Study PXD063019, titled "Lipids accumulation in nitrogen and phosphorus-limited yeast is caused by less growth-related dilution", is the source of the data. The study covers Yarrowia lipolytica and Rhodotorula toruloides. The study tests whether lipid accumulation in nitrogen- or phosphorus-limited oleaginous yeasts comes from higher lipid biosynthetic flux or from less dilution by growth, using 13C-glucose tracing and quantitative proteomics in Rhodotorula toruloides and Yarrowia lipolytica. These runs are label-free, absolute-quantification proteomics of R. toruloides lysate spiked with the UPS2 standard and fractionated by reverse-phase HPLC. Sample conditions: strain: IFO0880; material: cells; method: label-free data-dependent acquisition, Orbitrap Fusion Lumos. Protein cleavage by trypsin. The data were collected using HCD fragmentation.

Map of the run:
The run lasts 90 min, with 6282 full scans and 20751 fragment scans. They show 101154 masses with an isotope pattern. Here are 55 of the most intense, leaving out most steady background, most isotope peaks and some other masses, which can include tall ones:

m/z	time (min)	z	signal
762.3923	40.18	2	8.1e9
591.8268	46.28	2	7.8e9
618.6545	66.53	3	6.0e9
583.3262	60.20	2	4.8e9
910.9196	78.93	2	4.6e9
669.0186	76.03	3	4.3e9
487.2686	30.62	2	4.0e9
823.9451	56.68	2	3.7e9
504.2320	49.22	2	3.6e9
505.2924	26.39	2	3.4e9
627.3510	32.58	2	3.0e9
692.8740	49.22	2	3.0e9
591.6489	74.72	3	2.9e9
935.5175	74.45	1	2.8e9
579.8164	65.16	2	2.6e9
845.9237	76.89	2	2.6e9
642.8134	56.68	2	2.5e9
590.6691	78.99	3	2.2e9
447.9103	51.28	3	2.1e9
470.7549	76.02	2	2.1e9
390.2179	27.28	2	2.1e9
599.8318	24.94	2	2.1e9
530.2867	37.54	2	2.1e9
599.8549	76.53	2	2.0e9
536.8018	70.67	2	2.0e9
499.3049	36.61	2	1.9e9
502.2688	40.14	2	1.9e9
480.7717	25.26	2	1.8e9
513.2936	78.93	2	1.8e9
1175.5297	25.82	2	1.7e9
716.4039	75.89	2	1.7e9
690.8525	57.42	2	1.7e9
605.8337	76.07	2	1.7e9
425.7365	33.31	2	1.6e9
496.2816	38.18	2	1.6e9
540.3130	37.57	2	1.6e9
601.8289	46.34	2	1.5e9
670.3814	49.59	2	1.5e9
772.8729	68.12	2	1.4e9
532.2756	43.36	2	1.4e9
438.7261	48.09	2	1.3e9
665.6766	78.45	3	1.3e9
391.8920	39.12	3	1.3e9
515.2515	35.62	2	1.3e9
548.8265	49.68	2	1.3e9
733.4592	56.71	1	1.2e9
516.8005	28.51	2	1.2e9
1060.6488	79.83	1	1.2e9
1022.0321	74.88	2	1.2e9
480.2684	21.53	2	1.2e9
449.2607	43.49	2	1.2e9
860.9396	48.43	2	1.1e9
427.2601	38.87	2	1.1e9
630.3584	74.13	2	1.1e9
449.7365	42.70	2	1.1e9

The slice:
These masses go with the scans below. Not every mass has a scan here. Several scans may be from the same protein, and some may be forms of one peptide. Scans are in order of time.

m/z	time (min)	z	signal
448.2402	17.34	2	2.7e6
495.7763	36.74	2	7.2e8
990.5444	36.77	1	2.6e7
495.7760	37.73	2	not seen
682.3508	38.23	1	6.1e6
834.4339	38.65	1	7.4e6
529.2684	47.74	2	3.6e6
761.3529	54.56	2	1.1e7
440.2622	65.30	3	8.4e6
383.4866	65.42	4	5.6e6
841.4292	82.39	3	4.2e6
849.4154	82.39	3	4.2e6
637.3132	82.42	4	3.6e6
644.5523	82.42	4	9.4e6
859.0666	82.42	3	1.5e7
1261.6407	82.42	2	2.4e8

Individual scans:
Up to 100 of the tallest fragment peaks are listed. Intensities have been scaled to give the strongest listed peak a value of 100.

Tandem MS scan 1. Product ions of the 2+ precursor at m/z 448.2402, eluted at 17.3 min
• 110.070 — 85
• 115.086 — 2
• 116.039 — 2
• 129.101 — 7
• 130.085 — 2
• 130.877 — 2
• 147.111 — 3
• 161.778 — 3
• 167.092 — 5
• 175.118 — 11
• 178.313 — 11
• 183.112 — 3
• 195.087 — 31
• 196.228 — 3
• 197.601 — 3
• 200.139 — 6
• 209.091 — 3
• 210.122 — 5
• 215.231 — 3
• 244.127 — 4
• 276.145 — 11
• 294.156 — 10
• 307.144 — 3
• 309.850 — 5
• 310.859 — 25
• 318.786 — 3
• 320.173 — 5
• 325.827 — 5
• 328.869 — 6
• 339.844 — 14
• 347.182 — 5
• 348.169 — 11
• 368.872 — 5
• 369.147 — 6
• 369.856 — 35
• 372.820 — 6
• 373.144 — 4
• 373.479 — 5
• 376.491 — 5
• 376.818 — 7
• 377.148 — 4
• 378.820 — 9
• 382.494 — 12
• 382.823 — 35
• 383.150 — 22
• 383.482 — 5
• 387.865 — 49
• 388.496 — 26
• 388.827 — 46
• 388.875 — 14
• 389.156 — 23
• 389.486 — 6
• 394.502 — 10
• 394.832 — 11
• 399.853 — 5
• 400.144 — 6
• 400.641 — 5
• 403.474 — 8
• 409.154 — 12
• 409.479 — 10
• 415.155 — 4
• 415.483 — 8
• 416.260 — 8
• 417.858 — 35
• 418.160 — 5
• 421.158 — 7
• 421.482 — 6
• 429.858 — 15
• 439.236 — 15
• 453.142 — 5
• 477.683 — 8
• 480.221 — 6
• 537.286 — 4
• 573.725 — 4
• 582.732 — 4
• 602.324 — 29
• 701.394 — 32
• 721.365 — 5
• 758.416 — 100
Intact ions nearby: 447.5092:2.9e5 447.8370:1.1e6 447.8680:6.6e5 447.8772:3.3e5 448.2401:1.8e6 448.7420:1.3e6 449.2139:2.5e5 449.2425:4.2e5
Assignments: 175.118 (y1 +R) | 416.260 (y3 +LQ) | 602.324 (y5 +GE) | 701.394 (y6 +V) | 758.416 (y7 +G) | 195.087 (b2 +HG) | 294.156 (b3 +V) | 480.221 (b5 +GE) | 721.365 (b7 +LQ) | 276.145 (b3-H2O) | 167.092 (a2) | 439.236 (p-H2O^2+) | 110.070 (Imm-H)
ID: HGVGELQR (strong)
Source protein: Alpha/Beta hydrolase fold (FGENESH: predicted gene_17.27, A0A0K3CQP9)

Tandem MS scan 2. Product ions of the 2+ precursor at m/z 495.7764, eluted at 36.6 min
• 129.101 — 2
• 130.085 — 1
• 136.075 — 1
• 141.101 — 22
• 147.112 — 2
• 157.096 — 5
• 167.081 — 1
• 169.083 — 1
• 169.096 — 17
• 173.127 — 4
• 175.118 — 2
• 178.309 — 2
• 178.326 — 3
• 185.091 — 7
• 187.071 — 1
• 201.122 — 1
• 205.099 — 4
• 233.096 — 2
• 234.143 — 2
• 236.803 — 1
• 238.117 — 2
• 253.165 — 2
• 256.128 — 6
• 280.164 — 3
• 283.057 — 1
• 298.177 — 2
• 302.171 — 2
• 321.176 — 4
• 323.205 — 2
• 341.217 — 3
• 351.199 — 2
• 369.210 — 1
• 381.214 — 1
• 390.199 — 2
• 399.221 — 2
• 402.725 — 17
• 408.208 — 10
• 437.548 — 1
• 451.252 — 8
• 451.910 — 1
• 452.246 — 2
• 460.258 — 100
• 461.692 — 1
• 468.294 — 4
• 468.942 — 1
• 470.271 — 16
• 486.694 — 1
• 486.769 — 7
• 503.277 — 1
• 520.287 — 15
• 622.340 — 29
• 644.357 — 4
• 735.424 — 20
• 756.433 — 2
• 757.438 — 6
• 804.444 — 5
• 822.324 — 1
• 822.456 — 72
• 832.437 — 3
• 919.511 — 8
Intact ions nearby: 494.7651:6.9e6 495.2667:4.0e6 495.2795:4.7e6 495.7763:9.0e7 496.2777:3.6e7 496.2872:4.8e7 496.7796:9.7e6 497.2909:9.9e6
Assignments: 147.112 (y1 +K) | 234.143 (y2 +S) | 321.176 (y3 +S) | 408.208 (y4 +S) | 622.340 (y6 +TL) | 735.424 (y7 +L) | 822.456 (y8 +S) | 919.511 (y9 +P) | 460.258 (y9^2+) | 169.096 (b2 +AP) | 256.128 (b3 +S) | 369.210 (b4 +L) | 129.101 (y1-H2O) | 130.085 (y1-NH3) | 390.199 (y4-H2O) | 503.277 (y5-H2O) | 804.444 (y8-H2O) | 402.725 (y8-H2O^2+) | 451.252 (y9-H2O^2+) | 238.117 (b3-H2O) | 351.199 (b4-H2O) | 452.246 (b5-H2O) | 141.101 (a2) | 341.217 (a4) | 486.769 (p-H2O^2+) | 157.096 (internal-PS-CO) | 167.081 (internal-PS-H2O) | 173.127 (internal-SL-CO) | 185.091 (internal-PS) | 201.122 (internal-SL) | 280.164 (internal-PSL-H2O) | 298.177 (internal-PSL) | 302.171 (internal-SLT) | 399.221 (internal-PSLT)
ID: APSLTLSSSK (very strong)
Source protein: BY PROTMAP: gi|472584903|gb|EMS22478.1| tRNA binding protein [Rhodosporidium toruloides NP11] gi|647400962|emb|CDR46849.1| RHTO0S13e02520g1_1 [Rhodosporidium toruloides] (FGENESH: predicted gene_16.162, A0A0K3CS06)

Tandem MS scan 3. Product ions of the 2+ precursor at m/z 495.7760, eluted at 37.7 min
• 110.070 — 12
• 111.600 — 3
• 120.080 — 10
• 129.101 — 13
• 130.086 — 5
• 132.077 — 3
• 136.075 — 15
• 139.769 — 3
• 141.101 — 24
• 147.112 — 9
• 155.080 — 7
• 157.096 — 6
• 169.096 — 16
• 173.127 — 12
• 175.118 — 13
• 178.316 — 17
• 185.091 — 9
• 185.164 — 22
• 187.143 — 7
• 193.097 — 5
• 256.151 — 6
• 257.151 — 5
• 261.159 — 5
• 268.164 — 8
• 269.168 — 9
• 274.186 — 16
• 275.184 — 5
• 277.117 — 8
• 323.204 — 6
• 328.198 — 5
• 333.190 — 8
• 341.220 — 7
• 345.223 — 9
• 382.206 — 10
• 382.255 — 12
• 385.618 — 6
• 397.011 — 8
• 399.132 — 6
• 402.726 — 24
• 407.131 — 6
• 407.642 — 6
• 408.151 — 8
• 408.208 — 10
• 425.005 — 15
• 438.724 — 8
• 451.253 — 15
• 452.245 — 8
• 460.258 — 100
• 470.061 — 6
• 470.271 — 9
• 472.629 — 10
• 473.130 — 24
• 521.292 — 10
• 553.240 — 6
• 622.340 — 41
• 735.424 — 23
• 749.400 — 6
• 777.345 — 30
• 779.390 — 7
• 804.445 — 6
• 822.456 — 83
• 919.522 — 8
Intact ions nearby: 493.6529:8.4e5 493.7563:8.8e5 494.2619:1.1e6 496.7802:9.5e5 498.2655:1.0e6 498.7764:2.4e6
Same precursor as scan 2. Recurring here: that scan's b2, y1, y4, y6, y7, y8 and y9^2+.
Assignments: 147.112 (y1 +K) | 408.208 (y4 +SSS) | 521.292 (y5 +L) | 622.340 (y6 +T) | 735.424 (y7 +L) | 822.456 (y8 +S) | 460.258 (y9^2+ +P) | 169.096 (b2 +AP) | 129.101 (y1-H2O) | 130.086 (y1-NH3) | 804.445 (y8-H2O) | 402.726 (y8-H2O^2+) | 451.253 (y9-H2O^2+) | 452.245 (b5-H2O) | 141.101 (a2) | 157.096 (internal-PS-CO) | 185.091 (internal-PS)
ID: APSLTLSSSK (very strong)
Source protein: BY PROTMAP: gi|472584903|gb|EMS22478.1| tRNA binding protein [Rhodosporidium toruloides NP11] gi|647400962|emb|CDR46849.1| RHTO0S13e02520g1_1 [Rhodosporidium toruloides] (FGENESH: predicted gene_16.162, A0A0K3CS06)

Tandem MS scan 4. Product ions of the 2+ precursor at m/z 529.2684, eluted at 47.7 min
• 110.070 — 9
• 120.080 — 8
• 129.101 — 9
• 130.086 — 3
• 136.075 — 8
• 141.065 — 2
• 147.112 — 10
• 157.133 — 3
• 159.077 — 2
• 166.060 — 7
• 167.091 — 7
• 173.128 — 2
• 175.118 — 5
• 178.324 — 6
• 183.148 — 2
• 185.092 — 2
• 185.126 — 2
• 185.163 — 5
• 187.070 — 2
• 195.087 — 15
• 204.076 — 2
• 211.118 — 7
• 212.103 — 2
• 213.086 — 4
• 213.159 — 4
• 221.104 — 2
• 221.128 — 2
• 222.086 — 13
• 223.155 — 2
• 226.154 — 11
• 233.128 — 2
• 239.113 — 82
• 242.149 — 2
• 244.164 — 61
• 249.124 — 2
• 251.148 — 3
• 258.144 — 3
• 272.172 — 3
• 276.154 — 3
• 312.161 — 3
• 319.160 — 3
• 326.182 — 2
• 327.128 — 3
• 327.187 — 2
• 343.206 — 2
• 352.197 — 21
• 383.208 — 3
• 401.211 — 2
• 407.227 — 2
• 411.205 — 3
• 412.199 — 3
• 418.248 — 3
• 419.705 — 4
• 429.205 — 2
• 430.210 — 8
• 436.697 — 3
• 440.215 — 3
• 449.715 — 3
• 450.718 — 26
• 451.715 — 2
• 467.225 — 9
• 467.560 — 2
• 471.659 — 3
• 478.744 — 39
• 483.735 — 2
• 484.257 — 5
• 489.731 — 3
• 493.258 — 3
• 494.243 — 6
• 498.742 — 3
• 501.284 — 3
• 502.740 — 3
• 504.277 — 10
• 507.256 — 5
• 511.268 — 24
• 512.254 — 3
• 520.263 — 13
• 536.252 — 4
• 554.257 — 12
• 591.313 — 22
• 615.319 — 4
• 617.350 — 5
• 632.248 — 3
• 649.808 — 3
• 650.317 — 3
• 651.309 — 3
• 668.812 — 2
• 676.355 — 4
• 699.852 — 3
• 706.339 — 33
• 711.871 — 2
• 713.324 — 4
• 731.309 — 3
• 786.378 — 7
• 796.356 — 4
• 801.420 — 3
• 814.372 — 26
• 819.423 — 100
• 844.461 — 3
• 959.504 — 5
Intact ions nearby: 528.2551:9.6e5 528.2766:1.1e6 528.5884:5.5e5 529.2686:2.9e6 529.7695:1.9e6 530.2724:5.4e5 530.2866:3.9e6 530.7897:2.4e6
Assignments: no assignments
ID: no confident match

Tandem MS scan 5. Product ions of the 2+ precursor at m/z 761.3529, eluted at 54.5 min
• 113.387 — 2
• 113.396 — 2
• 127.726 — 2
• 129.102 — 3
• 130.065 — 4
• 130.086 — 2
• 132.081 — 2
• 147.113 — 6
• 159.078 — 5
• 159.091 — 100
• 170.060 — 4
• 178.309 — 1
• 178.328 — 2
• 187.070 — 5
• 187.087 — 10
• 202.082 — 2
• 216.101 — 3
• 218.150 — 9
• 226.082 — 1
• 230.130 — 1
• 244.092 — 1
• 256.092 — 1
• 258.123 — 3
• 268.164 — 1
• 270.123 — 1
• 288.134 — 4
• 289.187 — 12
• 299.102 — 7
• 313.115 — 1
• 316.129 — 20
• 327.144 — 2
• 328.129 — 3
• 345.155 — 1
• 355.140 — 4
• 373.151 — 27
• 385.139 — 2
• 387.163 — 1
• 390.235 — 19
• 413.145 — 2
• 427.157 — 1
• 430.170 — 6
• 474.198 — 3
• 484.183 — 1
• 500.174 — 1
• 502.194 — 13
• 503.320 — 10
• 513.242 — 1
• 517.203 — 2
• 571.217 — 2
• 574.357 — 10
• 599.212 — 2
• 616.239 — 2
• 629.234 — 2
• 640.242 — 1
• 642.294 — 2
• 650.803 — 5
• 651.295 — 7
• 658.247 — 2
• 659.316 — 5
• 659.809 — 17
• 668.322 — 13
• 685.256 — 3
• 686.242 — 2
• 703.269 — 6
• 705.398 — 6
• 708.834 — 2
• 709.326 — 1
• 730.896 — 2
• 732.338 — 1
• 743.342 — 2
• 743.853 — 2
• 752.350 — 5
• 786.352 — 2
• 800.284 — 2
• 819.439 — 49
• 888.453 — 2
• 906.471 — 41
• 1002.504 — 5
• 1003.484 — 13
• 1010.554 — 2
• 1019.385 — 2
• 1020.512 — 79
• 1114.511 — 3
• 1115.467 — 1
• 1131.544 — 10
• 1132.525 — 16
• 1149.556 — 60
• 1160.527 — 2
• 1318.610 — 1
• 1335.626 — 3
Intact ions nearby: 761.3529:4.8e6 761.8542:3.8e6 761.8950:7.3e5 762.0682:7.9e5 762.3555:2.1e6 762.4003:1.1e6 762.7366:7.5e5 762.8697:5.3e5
Assignments: 147.113 (y1 +K) | 218.150 (y2 +A) | 289.187 (y3 +A) | 390.235 (y4 +T) | 503.320 (y5 +L) | 574.357 (y6 +A) | 705.398 (y7 +M) | 819.439 (y9 +GG) | 906.471 (y10 +S) | 1020.512 (y11 +N) | 1149.556 (y12 +E) | 1335.626 (y13 +W) | 668.322 (y13^2+) | 187.070 (b2 +DA) | 373.151 (b3 +W) | 502.194 (b4 +E) | 616.239 (b5 +N) | 703.269 (b6 +S) | 1019.385 (b10) | 129.102 (y1-H2O) | 130.086 (y1-NH3) | 888.453 (y10-H2O) | 1002.504 (y11-H2O) | 1003.484 (y11-NH3) | 1131.544 (y12-H2O) | 1132.525 (y12-NH3) | 1318.610 (y13-NH3) | 659.316 (y13-H2O^2+) | 659.809 (y13-NH3^2+) | 355.140 (b3-H2O) | 484.183 (b4-H2O) | 599.212 (b5-NH3) | 685.256 (b6-H2O) | 686.242 (b6-NH3) | 800.284 (b8-NH3) | 159.078 (a2) | 345.155 (a3) | 474.198 (a4) | 752.350 (p-H2O^2+) | 202.082 (internal-NS) | 226.082 (internal-EN-H2O) | 230.130 (internal-AW-CO) | 244.092 (internal-EN) | 258.123 (internal-AW) | 288.134 (internal-WE-CO) | 316.129 (internal-WE) | 387.163 (internal-AWE) | 430.170 (internal-WEN) | 517.203 (internal-WENS) | 159.091 (Imm-W)
ID: DAWENSGGMALTAAK (very strong)
Source protein: Conserved oligomeric Golgi complex subunit 8 (FGENESH: predicted gene_17.102, A0A0K3CQW9)

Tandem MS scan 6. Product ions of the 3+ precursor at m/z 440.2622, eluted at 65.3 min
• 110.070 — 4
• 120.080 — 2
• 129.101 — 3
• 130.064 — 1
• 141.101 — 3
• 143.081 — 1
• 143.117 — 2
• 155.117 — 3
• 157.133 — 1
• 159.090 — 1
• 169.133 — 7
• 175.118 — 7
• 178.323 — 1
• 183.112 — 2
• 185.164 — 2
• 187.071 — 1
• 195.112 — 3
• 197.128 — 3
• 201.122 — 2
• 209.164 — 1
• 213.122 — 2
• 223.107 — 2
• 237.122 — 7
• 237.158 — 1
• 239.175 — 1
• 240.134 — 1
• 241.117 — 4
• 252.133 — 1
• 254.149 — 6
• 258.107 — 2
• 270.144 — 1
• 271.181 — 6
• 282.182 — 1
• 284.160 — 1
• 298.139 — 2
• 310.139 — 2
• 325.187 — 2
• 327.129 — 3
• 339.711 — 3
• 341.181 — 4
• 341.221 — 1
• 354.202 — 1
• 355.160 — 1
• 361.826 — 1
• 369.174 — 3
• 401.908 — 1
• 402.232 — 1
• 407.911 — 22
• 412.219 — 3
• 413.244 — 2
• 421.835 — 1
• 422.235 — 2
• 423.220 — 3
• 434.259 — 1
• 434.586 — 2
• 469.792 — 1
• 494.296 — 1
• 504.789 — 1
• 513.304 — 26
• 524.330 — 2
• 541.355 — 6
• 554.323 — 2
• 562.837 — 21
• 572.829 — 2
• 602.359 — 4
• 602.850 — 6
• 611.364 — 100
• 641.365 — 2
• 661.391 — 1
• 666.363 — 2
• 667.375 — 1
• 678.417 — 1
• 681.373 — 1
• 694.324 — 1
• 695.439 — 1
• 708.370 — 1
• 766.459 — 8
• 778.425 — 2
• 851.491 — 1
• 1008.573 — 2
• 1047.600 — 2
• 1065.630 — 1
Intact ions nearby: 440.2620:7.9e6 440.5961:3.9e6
Assignments: 175.118 (y1 +R) | 541.355 (y4 +PLR) | 271.181 (y4^2+) | 678.417 (y5 +H) | 339.711 (y5^2+) | 413.244 (y6^2+ +F) | 469.792 (y7^2+ +L) | 513.304 (y8^2+ +S) | 562.837 (y9^2+ +V) | 611.364 (y10^2+ +P) | 407.911 (y10^3+) | 195.112 (b2 +PP) | 494.296 (b5 +VSL) | 641.365 (b6 +F) | 778.425 (b7 +H) | 572.829 (b10^2+ +PLR) | 524.330 (y4-NH3) | 661.391 (y5-NH3) | 1008.573 (y8-NH3) | 504.789 (y8-NH3^2+) | 554.323 (y9-NH3^2+) | 602.359 (y10-H2O^2+) | 602.850 (y10-NH3^2+) | 434.259 (p-H2O^3+) | 434.586 (p-NH3^3+) | 169.133 (internal-PV-CO) | 183.112 (internal-SL-H2O) | 197.128 (internal-PV) | 201.122 (internal-SL) | 284.160 (internal-PVS) | 681.373 (internal-PVSLFH) | 110.070 (Imm-H) | 120.080 (Imm-F)
ID: PPVSLFHPLRR (very strong)
Source protein: Conserved oligomeric Golgi complex subunit 8 (FGENESH: predicted gene_17.102, A0A0K3CQW9)

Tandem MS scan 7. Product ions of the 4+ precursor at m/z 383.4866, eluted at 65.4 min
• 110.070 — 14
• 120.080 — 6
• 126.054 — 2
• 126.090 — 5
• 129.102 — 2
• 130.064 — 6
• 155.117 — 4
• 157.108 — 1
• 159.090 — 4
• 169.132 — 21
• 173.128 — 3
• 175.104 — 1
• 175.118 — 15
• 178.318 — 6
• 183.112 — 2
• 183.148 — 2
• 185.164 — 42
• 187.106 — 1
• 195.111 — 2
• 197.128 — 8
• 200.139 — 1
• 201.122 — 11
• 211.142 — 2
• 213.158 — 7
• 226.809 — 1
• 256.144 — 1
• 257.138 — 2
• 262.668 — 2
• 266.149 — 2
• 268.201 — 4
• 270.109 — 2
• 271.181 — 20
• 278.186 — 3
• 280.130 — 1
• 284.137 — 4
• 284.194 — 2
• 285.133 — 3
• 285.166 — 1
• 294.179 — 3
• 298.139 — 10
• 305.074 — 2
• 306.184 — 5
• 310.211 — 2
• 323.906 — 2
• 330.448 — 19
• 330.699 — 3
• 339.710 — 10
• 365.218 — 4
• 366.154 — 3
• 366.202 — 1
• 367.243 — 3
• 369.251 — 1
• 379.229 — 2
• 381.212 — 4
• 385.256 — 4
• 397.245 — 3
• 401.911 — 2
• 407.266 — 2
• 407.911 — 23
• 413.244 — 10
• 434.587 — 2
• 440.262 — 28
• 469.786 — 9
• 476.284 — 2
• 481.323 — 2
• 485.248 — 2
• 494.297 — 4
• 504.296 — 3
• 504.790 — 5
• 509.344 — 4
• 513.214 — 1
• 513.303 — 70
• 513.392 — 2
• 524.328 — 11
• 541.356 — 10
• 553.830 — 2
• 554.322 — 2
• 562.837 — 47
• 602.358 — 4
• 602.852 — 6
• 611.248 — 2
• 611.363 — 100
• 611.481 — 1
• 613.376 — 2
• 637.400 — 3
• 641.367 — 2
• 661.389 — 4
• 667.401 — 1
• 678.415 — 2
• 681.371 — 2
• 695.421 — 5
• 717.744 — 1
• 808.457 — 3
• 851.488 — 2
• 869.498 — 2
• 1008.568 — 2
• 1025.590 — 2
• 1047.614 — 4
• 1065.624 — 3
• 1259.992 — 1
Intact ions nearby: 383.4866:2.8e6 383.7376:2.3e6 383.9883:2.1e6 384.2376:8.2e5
Compared with scan 6, this peptide measures about 212.15 Da heavier. The peaks in common include scan 6's y5, y5^2+, y6^2+, y7^2+, y8^2+, y9^2+, y10^2+ and y10^3+. Shifted by that mass: that scan's b2 to 407.266 (b4 here).
Assignments: 175.118 (y1 +R) | 541.356 (y4 +PLR) | 271.181 (y4^2+) | 678.415 (y5 +H) | 339.710 (y5^2+) | 226.809 (y5^3+) | 413.244 (y6^2+ +F) | 469.786 (y7^2+ +L) | 1025.590 (y8 +S) | 513.303 (y8^2+) | 562.837 (y9^2+ +V) | 611.363 (y10^2+ +P) | 407.911 (y10^3+) | 306.184 (y10^4+) | 440.262 (y11^3+ +P) | 330.448 (y11^4+) | 213.158 (b2 +LV) | 310.211 (b3 +P) | 407.266 (b4 +P) | 157.108 (y1-H2O) | 524.328 (y4-NH3) | 262.668 (y4-NH3^2+) | 661.389 (y5-NH3) | 808.457 (y6-NH3) | 1008.568 (y8-NH3) | 504.296 (y8-H2O^2+) | 504.790 (y8-NH3^2+) | 553.830 (y9-H2O^2+) | 554.322 (y9-NH3^2+) | 602.358 (y10-H2O^2+) | 602.852 (y10-NH3^2+) | 185.164 (a2) | 379.229 (p-NH3^4+) | 169.132 (internal-VP-CO) | 173.128 (internal-SL-CO) | 183.112 (internal-SL-H2O) | 183.148 (internal-PL-CO) | 187.106 (internal-VS) | 195.111 (internal-PP) | 197.128 (internal-VP) | 201.122 (internal-SL) | 211.142 (internal-PL) | 257.138 (internal-FH-CO) | 285.133 (internal-FH) | 294.179 (internal-VPP) | 367.243 (internal-PLR) | 381.212 (internal-PPVS) | 397.245 (internal-PVSL) | 485.248 (internal-SLFH) | 494.297 (internal-PPVSL) | 641.367 (internal-PPVSLF) | 681.371 (internal-PVSLFH) | 110.070 (Imm-H) | 120.080 (Imm-F) | 330.699 (y11^4+ isotope)
ID: LVPPVSLFHPLRR (very strong)
Source protein: Conserved oligomeric Golgi complex subunit 8 (FGENESH: predicted gene_17.102, A0A0K3CQW9)

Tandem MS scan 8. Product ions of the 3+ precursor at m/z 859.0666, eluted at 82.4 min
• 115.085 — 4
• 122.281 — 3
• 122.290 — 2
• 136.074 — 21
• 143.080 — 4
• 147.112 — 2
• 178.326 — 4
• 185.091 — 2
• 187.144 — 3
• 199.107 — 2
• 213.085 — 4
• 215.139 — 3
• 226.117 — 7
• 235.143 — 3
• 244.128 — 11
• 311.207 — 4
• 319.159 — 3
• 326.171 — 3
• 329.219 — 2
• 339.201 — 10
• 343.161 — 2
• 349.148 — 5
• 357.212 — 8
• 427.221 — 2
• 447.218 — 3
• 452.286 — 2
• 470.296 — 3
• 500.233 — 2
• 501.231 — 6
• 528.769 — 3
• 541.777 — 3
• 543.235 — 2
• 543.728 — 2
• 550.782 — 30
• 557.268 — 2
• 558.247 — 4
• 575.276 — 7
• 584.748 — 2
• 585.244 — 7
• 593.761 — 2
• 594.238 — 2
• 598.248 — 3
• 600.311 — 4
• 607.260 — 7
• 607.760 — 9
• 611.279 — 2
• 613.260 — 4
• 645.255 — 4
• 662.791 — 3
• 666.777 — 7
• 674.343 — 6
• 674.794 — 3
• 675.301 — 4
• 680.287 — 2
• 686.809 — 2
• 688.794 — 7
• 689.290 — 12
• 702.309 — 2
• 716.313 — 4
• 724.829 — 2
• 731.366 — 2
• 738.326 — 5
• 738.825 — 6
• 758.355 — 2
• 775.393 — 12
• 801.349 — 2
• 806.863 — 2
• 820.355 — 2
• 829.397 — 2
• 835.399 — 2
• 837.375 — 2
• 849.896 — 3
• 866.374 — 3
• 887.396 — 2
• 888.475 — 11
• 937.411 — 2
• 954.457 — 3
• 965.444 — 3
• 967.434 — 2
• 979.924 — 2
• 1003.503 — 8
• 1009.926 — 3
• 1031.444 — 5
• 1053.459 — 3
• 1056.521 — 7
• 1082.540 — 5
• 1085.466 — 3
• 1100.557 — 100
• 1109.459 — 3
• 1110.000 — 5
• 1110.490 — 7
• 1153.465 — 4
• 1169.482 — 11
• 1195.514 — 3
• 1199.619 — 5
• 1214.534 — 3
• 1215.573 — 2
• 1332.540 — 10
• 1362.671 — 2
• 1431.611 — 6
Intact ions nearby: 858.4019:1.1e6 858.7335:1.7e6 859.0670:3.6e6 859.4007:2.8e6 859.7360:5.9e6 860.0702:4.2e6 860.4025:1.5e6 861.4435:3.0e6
Assignments: 147.112 (y1 +K) | 319.159 (y3 +GD) | 447.218 (y4 +Q) | 575.276 (y5 +Q) | 674.343 (y6 +V) | 775.393 (y7 +T) | 888.475 (y8 +L) | 1003.503 (y9 +D) | 1100.557 (y10 +P) | 550.782 (y10^2+) | 1199.619 (y11 +V) | 600.311 (y11^2+) | 1362.671 (y12 +Y) | 1053.459 (y18^2+) | 1110.000 (y19^2+ +I) | 143.080 (b2 +AA) | 244.128 (b3 +T) | 357.212 (b4 +L) | 470.296 (b5 +I) | 557.268 (y5-H2O) | 558.247 (y5-NH3) | 758.355 (y7-NH3) | 1082.540 (y10-H2O) | 541.777 (y10-H2O^2+) | 226.117 (b3-H2O) | 339.201 (b4-H2O) | 452.286 (b5-H2O) | 115.085 (a2) | 329.219 (a4) | 185.091 (internal-PD-CO) | 187.144 (internal-TL-CO) | 213.085 (internal-PD) | 215.139 (internal-TL) | 326.171 (internal-PDL) | 349.148 (internal-YGQ) | 136.074 (Imm-Y)
ID: AATLINEVYGQYVPDLTVQQGDK with an iron(III) ion in place of three protons (+52.911 Da); the site is not settled (strong)
Source protein: BY PROTMAP: gi|472584903|gb|EMS22478.1| tRNA binding protein [Rhodosporidium toruloides NP11] gi|647400962|emb|CDR46849.1| RHTO0S13e02520g1_1 [Rhodosporidium toruloides] (FGENESH: predicted gene_16.162, A0A0K3CS06)

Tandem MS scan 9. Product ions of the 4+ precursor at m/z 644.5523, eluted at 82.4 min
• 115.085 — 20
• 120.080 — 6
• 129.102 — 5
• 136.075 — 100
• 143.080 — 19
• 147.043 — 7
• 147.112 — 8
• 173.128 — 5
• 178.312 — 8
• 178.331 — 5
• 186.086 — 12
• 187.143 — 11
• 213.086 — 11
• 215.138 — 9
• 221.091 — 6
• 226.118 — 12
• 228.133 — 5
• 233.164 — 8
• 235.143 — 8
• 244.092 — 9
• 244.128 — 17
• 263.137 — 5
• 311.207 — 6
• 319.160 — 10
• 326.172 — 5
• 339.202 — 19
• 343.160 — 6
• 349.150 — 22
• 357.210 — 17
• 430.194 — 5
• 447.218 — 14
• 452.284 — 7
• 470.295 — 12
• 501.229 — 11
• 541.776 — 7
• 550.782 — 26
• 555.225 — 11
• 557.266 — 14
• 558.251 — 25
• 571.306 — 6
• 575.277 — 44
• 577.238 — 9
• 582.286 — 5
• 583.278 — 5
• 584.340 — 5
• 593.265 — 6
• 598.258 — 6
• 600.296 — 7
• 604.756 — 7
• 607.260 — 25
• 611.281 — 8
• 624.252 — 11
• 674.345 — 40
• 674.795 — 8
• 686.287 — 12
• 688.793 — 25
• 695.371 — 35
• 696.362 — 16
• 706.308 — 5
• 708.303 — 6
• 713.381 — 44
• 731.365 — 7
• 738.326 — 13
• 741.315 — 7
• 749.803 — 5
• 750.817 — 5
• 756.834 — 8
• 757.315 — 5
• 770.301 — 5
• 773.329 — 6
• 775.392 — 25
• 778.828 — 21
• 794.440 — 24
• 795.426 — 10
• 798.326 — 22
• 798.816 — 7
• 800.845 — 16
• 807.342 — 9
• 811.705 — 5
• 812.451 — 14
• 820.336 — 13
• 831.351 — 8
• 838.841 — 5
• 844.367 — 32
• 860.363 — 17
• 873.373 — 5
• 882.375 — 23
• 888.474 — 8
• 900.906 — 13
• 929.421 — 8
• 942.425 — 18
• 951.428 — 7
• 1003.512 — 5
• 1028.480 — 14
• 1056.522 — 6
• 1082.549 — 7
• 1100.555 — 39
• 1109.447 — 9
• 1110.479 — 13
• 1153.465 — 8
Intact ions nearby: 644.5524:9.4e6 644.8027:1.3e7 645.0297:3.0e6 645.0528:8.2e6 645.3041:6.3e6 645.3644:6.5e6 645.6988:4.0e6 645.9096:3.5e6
The same neutral mass as scan 8, in a different charge state and at about the same time. A modification may sit on another residue here, which would move the fragments between the two sites. Shared peaks include scan 8's b5, y1, y3, y4, y5, y6, y7 and y8.
Assignments: 147.112 (y1 +K) | 319.160 (y3 +GD) | 447.218 (y4 +Q) | 575.277 (y5 +Q) | 674.345 (y6 +V) | 775.392 (y7 +T) | 888.474 (y8 +L) | 1153.465 (y10 +PD(+52.91)) | 577.238 (y10^2+) | 708.303 (y12^2+ +YV) | 800.845 (y14^2+ +GQ) | 882.375 (y15^2+ +Y) | 143.080 (b2 +AA) | 244.128 (b3 +T) | 357.210 (b4 +L) | 470.295 (b5 +I) | 584.340 (b6 +N) | 713.381 (b7 +E) | 812.451 (b8 +V) | 129.102 (y1-H2O) | 430.194 (y4-NH3) | 557.266 (y5-H2O) | 558.251 (y5-NH3) | 873.373 (y15-H2O^2+) | 226.118 (b3-H2O) | 339.202 (b4-H2O) | 452.284 (b5-H2O) | 695.371 (b7-H2O) | 696.362 (b7-NH3) | 794.440 (b8-H2O) | 795.426 (b8-NH3) | 115.085 (a2) | 186.086 (internal-GQ) | 187.143 (internal-TL-CO) | 215.138 (internal-TL) | 221.091 (internal-YG) | 228.133 (internal-IN) | 235.143 (internal-VY-CO) | 244.092 (internal-NE) | 263.137 (internal-VY) | 343.160 (internal-NEV) | 349.150 (internal-YGQ) | 136.075 (Imm-Y)
ID: AATLINEVYGQYVPDLTVQQGDK and an iron(III) ion in place of three protons (+52.911 Da), position not fixed by the fragments (strong)
Source protein: BY PROTMAP: gi|472584903|gb|EMS22478.1| tRNA binding protein [Rhodosporidium toruloides NP11] gi|647400962|emb|CDR46849.1| RHTO0S13e02520g1_1 [Rhodosporidium toruloides] (FGENESH: predicted gene_16.162, A0A0K3CS06)

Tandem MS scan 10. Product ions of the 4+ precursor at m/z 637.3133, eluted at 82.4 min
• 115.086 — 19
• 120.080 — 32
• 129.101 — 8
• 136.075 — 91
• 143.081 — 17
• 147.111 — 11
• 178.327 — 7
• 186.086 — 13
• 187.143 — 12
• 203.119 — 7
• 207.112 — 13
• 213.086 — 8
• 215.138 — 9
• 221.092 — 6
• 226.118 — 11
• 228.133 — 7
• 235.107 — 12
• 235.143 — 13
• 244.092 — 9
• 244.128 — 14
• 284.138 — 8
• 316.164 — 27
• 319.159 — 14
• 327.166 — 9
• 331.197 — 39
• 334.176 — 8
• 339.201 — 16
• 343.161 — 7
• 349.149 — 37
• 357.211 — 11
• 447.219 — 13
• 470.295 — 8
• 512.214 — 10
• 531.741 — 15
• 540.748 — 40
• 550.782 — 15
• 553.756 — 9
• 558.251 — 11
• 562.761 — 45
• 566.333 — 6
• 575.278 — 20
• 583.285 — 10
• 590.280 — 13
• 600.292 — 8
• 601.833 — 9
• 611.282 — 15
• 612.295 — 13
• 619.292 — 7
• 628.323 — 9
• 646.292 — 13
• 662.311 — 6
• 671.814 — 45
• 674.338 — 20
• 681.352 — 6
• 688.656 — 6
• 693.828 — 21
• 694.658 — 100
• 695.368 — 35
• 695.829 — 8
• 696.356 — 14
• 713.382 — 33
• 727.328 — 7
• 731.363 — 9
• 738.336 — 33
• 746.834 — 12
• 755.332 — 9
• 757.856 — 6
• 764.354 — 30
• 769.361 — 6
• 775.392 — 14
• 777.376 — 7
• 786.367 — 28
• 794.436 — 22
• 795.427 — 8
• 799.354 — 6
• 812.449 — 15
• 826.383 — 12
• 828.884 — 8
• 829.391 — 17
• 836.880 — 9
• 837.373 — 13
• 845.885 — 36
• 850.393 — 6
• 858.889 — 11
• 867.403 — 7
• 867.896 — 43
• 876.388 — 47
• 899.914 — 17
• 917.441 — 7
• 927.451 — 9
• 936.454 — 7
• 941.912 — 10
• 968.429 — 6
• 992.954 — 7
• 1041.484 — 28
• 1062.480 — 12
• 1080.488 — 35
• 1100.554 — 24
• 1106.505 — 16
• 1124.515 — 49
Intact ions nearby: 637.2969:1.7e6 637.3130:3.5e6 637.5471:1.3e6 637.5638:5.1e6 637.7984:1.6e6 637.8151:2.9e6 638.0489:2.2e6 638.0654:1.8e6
Compared with scan 8, the neutral mass is about 28.95 Da lighter. Shared peaks include that scan's b4, b5, y1, y3, y4, y5, y6 and y7.
Assignments: 147.111 (y1 +K) | 319.159 (y3 +GD) | 447.219 (y4 +Q) | 575.278 (y5 +Q) | 674.338 (y6 +V) | 775.392 (y7 +T) | 1124.515 (y10 +PD(+23.96)L) | 562.761 (y10^2+) | 612.295 (y11^2+ +V) | 693.828 (y12^2+ +Y) | 757.856 (y13^2+ +Q) | 786.367 (y14^2+ +G) | 867.896 (y15^2+ +Y) | 917.441 (y16^2+ +V) | 143.081 (b2 +AA) | 244.128 (b3 +T) | 357.211 (b4 +L) | 470.295 (b5 +I) | 713.382 (b7 +NE) | 812.449 (b8 +V) | 129.101 (y1-H2O) | 558.251 (y5-NH3) | 1106.505 (y10-H2O) | 553.756 (y10-H2O^2+) | 858.889 (y15-H2O^2+) | 226.118 (b3-H2O) | 339.201 (b4-H2O) | 566.333 (b6-H2O) | 695.368 (b7-H2O) | 696.356 (b7-NH3) | 794.436 (b8-H2O) | 795.427 (b8-NH3) | 115.086 (a2) | 343.161 (internal-NEV) | 349.149 (internal-YGQ) | 512.214 (internal-YGQY) | 136.075 (Imm-Y)
ID: AATLINEVYGQYVPDLTVQQGDK with an aluminium ion in place of three protons (+23.958 Da); the site is not settled (strong)
Source protein: BY PROTMAP: gi|472584903|gb|EMS22478.1| tRNA binding protein [Rhodosporidium toruloides NP11] gi|647400962|emb|CDR46849.1| RHTO0S13e02520g1_1 [Rhodosporidium toruloides] (FGENESH: predicted gene_16.162, A0A0K3CS06)

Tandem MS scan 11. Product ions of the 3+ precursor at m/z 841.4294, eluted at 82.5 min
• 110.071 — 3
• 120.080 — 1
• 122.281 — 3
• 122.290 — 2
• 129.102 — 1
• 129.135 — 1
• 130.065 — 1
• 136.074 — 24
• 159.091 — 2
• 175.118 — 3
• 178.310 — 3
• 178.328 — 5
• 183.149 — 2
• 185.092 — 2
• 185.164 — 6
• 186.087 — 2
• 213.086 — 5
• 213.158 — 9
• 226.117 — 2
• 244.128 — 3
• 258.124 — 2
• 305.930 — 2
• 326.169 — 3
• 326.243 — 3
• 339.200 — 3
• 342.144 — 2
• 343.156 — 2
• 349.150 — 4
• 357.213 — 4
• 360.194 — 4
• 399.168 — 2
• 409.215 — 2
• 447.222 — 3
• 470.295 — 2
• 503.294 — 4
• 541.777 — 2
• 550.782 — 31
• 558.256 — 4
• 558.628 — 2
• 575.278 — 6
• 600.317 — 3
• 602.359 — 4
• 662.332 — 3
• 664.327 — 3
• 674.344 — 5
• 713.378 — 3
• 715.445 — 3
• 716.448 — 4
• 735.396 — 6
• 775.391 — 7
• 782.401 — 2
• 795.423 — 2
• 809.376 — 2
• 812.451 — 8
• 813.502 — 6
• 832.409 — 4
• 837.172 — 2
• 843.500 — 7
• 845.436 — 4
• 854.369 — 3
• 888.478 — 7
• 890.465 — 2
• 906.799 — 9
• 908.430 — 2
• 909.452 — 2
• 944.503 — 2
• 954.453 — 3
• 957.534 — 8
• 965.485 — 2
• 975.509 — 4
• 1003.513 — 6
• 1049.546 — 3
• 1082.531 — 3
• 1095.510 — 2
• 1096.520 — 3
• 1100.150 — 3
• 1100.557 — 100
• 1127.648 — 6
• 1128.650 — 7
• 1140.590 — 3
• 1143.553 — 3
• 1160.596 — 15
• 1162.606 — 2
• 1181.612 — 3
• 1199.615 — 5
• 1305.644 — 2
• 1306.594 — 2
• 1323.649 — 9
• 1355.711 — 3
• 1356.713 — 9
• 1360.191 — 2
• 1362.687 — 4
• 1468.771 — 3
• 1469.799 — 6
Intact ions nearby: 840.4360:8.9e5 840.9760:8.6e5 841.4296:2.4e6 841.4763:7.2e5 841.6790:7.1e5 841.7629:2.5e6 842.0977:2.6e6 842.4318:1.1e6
Compared with scan 10, the neutral mass is about 23.96 Da lighter. Recurring here: that scan's b4, b5, b7, b8, y4, y5, y6 and y7. Shifted by that mass, divided by the ion's charge: that scan's y10 to 1100.557, y10^2+ to 550.782, y11^2+ to 600.317.
Assignments: 447.222 (y4) | 575.278 (y5 +Q) | 674.344 (y6 +V) | 775.391 (y7 +T) | 888.478 (y8 +L) | 1003.513 (y9 +D) | 1100.557 (y10 +P) | 550.782 (y10^2+) | 1199.615 (y11 +V) | 600.317 (y11^2+) | 1362.687 (y12 +Y) | 244.128 (b3 +AAT) | 357.213 (b4 +L) | 470.295 (b5 +I) | 713.378 (b7 +NE) | 812.451 (b8 +V) | 975.509 (b9 +Y) | 1160.596 (b11 +GQ) | 1323.649 (b12 +Y) | 129.102 (y1-H2O) | 558.256 (y5-NH3) | 1082.531 (y10-H2O) | 541.777 (y10-H2O^2+) | 1181.612 (y11-H2O) | 226.117 (b3-H2O) | 339.200 (b4-H2O) | 795.423 (b8-NH3) | 1143.553 (b11-NH3) | 1305.644 (b12-H2O) | 185.092 (internal-PD-CO) | 186.087 (internal-GQ) | 213.086 (internal-PD) | 326.169 (internal-PDL) | 349.150 (internal-YGQ) | 136.074 (Imm-Y)
ID: AATLINEVYGQYVPDLTVQQGDK (very strong)
Source protein: BY PROTMAP: gi|472584903|gb|EMS22478.1| tRNA binding protein [Rhodosporidium toruloides NP11] gi|647400962|emb|CDR46849.1| RHTO0S13e02520g1_1 [Rhodosporidium toruloides] (FGENESH: predicted gene_16.162, A0A0K3CS06)
Probable second peptide in the scan: IVLC(+125.05)GLNGAIVTQVR (2+, m/z 840.98): 175.118 (y1) | 213.158 (b2) | 326.243 (b3) | 503.294 (y4) | 602.359 (y5) | 715.445 (y6) | 843.500 (y8) | 1127.648 (y11) | 1355.711 (y12)

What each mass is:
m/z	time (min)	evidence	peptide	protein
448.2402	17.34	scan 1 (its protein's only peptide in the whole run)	HGVGELQR	Alpha/Beta hydrolase fold (A0A0K3CQP9) (rests on one peptide)
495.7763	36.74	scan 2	APSLTLSSSK	BY PROTMAP: gi|472584903|gb|EMS22478.1| tRNA binding protein [Rhodosporidium toruloides NP11] gi|647400962|emb|CDR46849.1| RHTO0S13e02520g1_1 [Rhodosporidium toruloides] (A0A0K3CS06)
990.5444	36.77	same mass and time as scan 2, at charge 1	APSLTLSSSK	BY PROTMAP: gi|472584903|gb|EMS22478.1| tRNA binding protein [Rhodosporidium toruloides NP11] gi|647400962|emb|CDR46849.1| RHTO0S13e02520g1_1 [Rhodosporidium toruloides] (A0A0K3CS06)
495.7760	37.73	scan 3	APSLTLSSSK	BY PROTMAP: gi|472584903|gb|EMS22478.1| tRNA binding protein [Rhodosporidium toruloides NP11] gi|647400962|emb|CDR46849.1| RHTO0S13e02520g1_1 [Rhodosporidium toruloides] (A0A0K3CS06)
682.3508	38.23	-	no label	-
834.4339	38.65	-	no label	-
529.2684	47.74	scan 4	no label	-
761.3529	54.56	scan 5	DAWENSGGMALTAAK	Conserved oligomeric Golgi complex subunit 8 (A0A0K3CQW9)
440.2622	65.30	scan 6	PPVSLFHPLRR	Conserved oligomeric Golgi complex subunit 8 (A0A0K3CQW9)
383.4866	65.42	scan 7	LVPPVSLFHPLRR	Conserved oligomeric Golgi complex subunit 8 (A0A0K3CQW9)
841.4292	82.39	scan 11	AATLINEVYGQYVPDLTVQQGDK	BY PROTMAP: gi|472584903|gb|EMS22478.1| tRNA binding protein [Rhodosporidium toruloides NP11] gi|647400962|emb|CDR46849.1| RHTO0S13e02520g1_1 [Rhodosporidium toruloides] (A0A0K3CS06)
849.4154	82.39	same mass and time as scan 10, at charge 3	AATLINEVYGQYVPDLTVQQGDK + an aluminium ion in place of three protons (+23.958 Da) (site open)	BY PROTMAP: gi|472584903|gb|EMS22478.1| tRNA binding protein [Rhodosporidium toruloides NP11] gi|647400962|emb|CDR46849.1| RHTO0S13e02520g1_1 [Rhodosporidium toruloides] (A0A0K3CS06)
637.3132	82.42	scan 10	AATLINEVYGQYVPDLTVQQGDK, carrying an aluminium ion in place of three protons (+23.958 Da) at an undetermined site	BY PROTMAP: gi|472584903|gb|EMS22478.1| tRNA binding protein [Rhodosporidium toruloides NP11] gi|647400962|emb|CDR46849.1| RHTO0S13e02520g1_1 [Rhodosporidium toruloides] (A0A0K3CS06)
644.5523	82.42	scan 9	AATLINEVYGQYVPDLTVQQGDK + an iron(III) ion in place of three protons (+52.911 Da) (site open)	BY PROTMAP: gi|472584903|gb|EMS22478.1| tRNA binding protein [Rhodosporidium toruloides NP11] gi|647400962|emb|CDR46849.1| RHTO0S13e02520g1_1 [Rhodosporidium toruloides] (A0A0K3CS06)
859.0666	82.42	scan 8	AATLINEVYGQYVPDLTVQQGDK plus an iron(III) ion in place of three protons (+52.911 Da), site not determined	BY PROTMAP: gi|472584903|gb|EMS22478.1| tRNA binding protein [Rhodosporidium toruloides NP11] gi|647400962|emb|CDR46849.1| RHTO0S13e02520g1_1 [Rhodosporidium toruloides] (A0A0K3CS06)
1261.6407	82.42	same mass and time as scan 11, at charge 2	AATLINEVYGQYVPDLTVQQGDK	BY PROTMAP: gi|472584903|gb|EMS22478.1| tRNA binding protein [Rhodosporidium toruloides NP11] gi|647400962|emb|CDR46849.1| RHTO0S13e02520g1_1 [Rhodosporidium toruloides] (A0A0K3CS06)

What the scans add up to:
- Scans 2, 3, 8, 9, 10 and 11: 2 peptides of BY PROTMAP: gi|472584903|gb|EMS22478.1| tRNA binding protein [Rhodosporidium toruloides NP11] gi|647400962|emb|CDR46849.1| RHTO0S13e02520g1_1 [Rhodosporidium toruloides] (FGENESH: predicted gene_16.162, A0A0K3CS06). These scans cover residues 2-11 and 16-38 of its 432 residues.
- Scans 5, 6 and 7: 3 peptides of Conserved oligomeric Golgi complex subunit 8 (FGENESH: predicted gene_17.102, A0A0K3CQW9). These scans cover residues 520-534 and 606-618 of its 871 residues.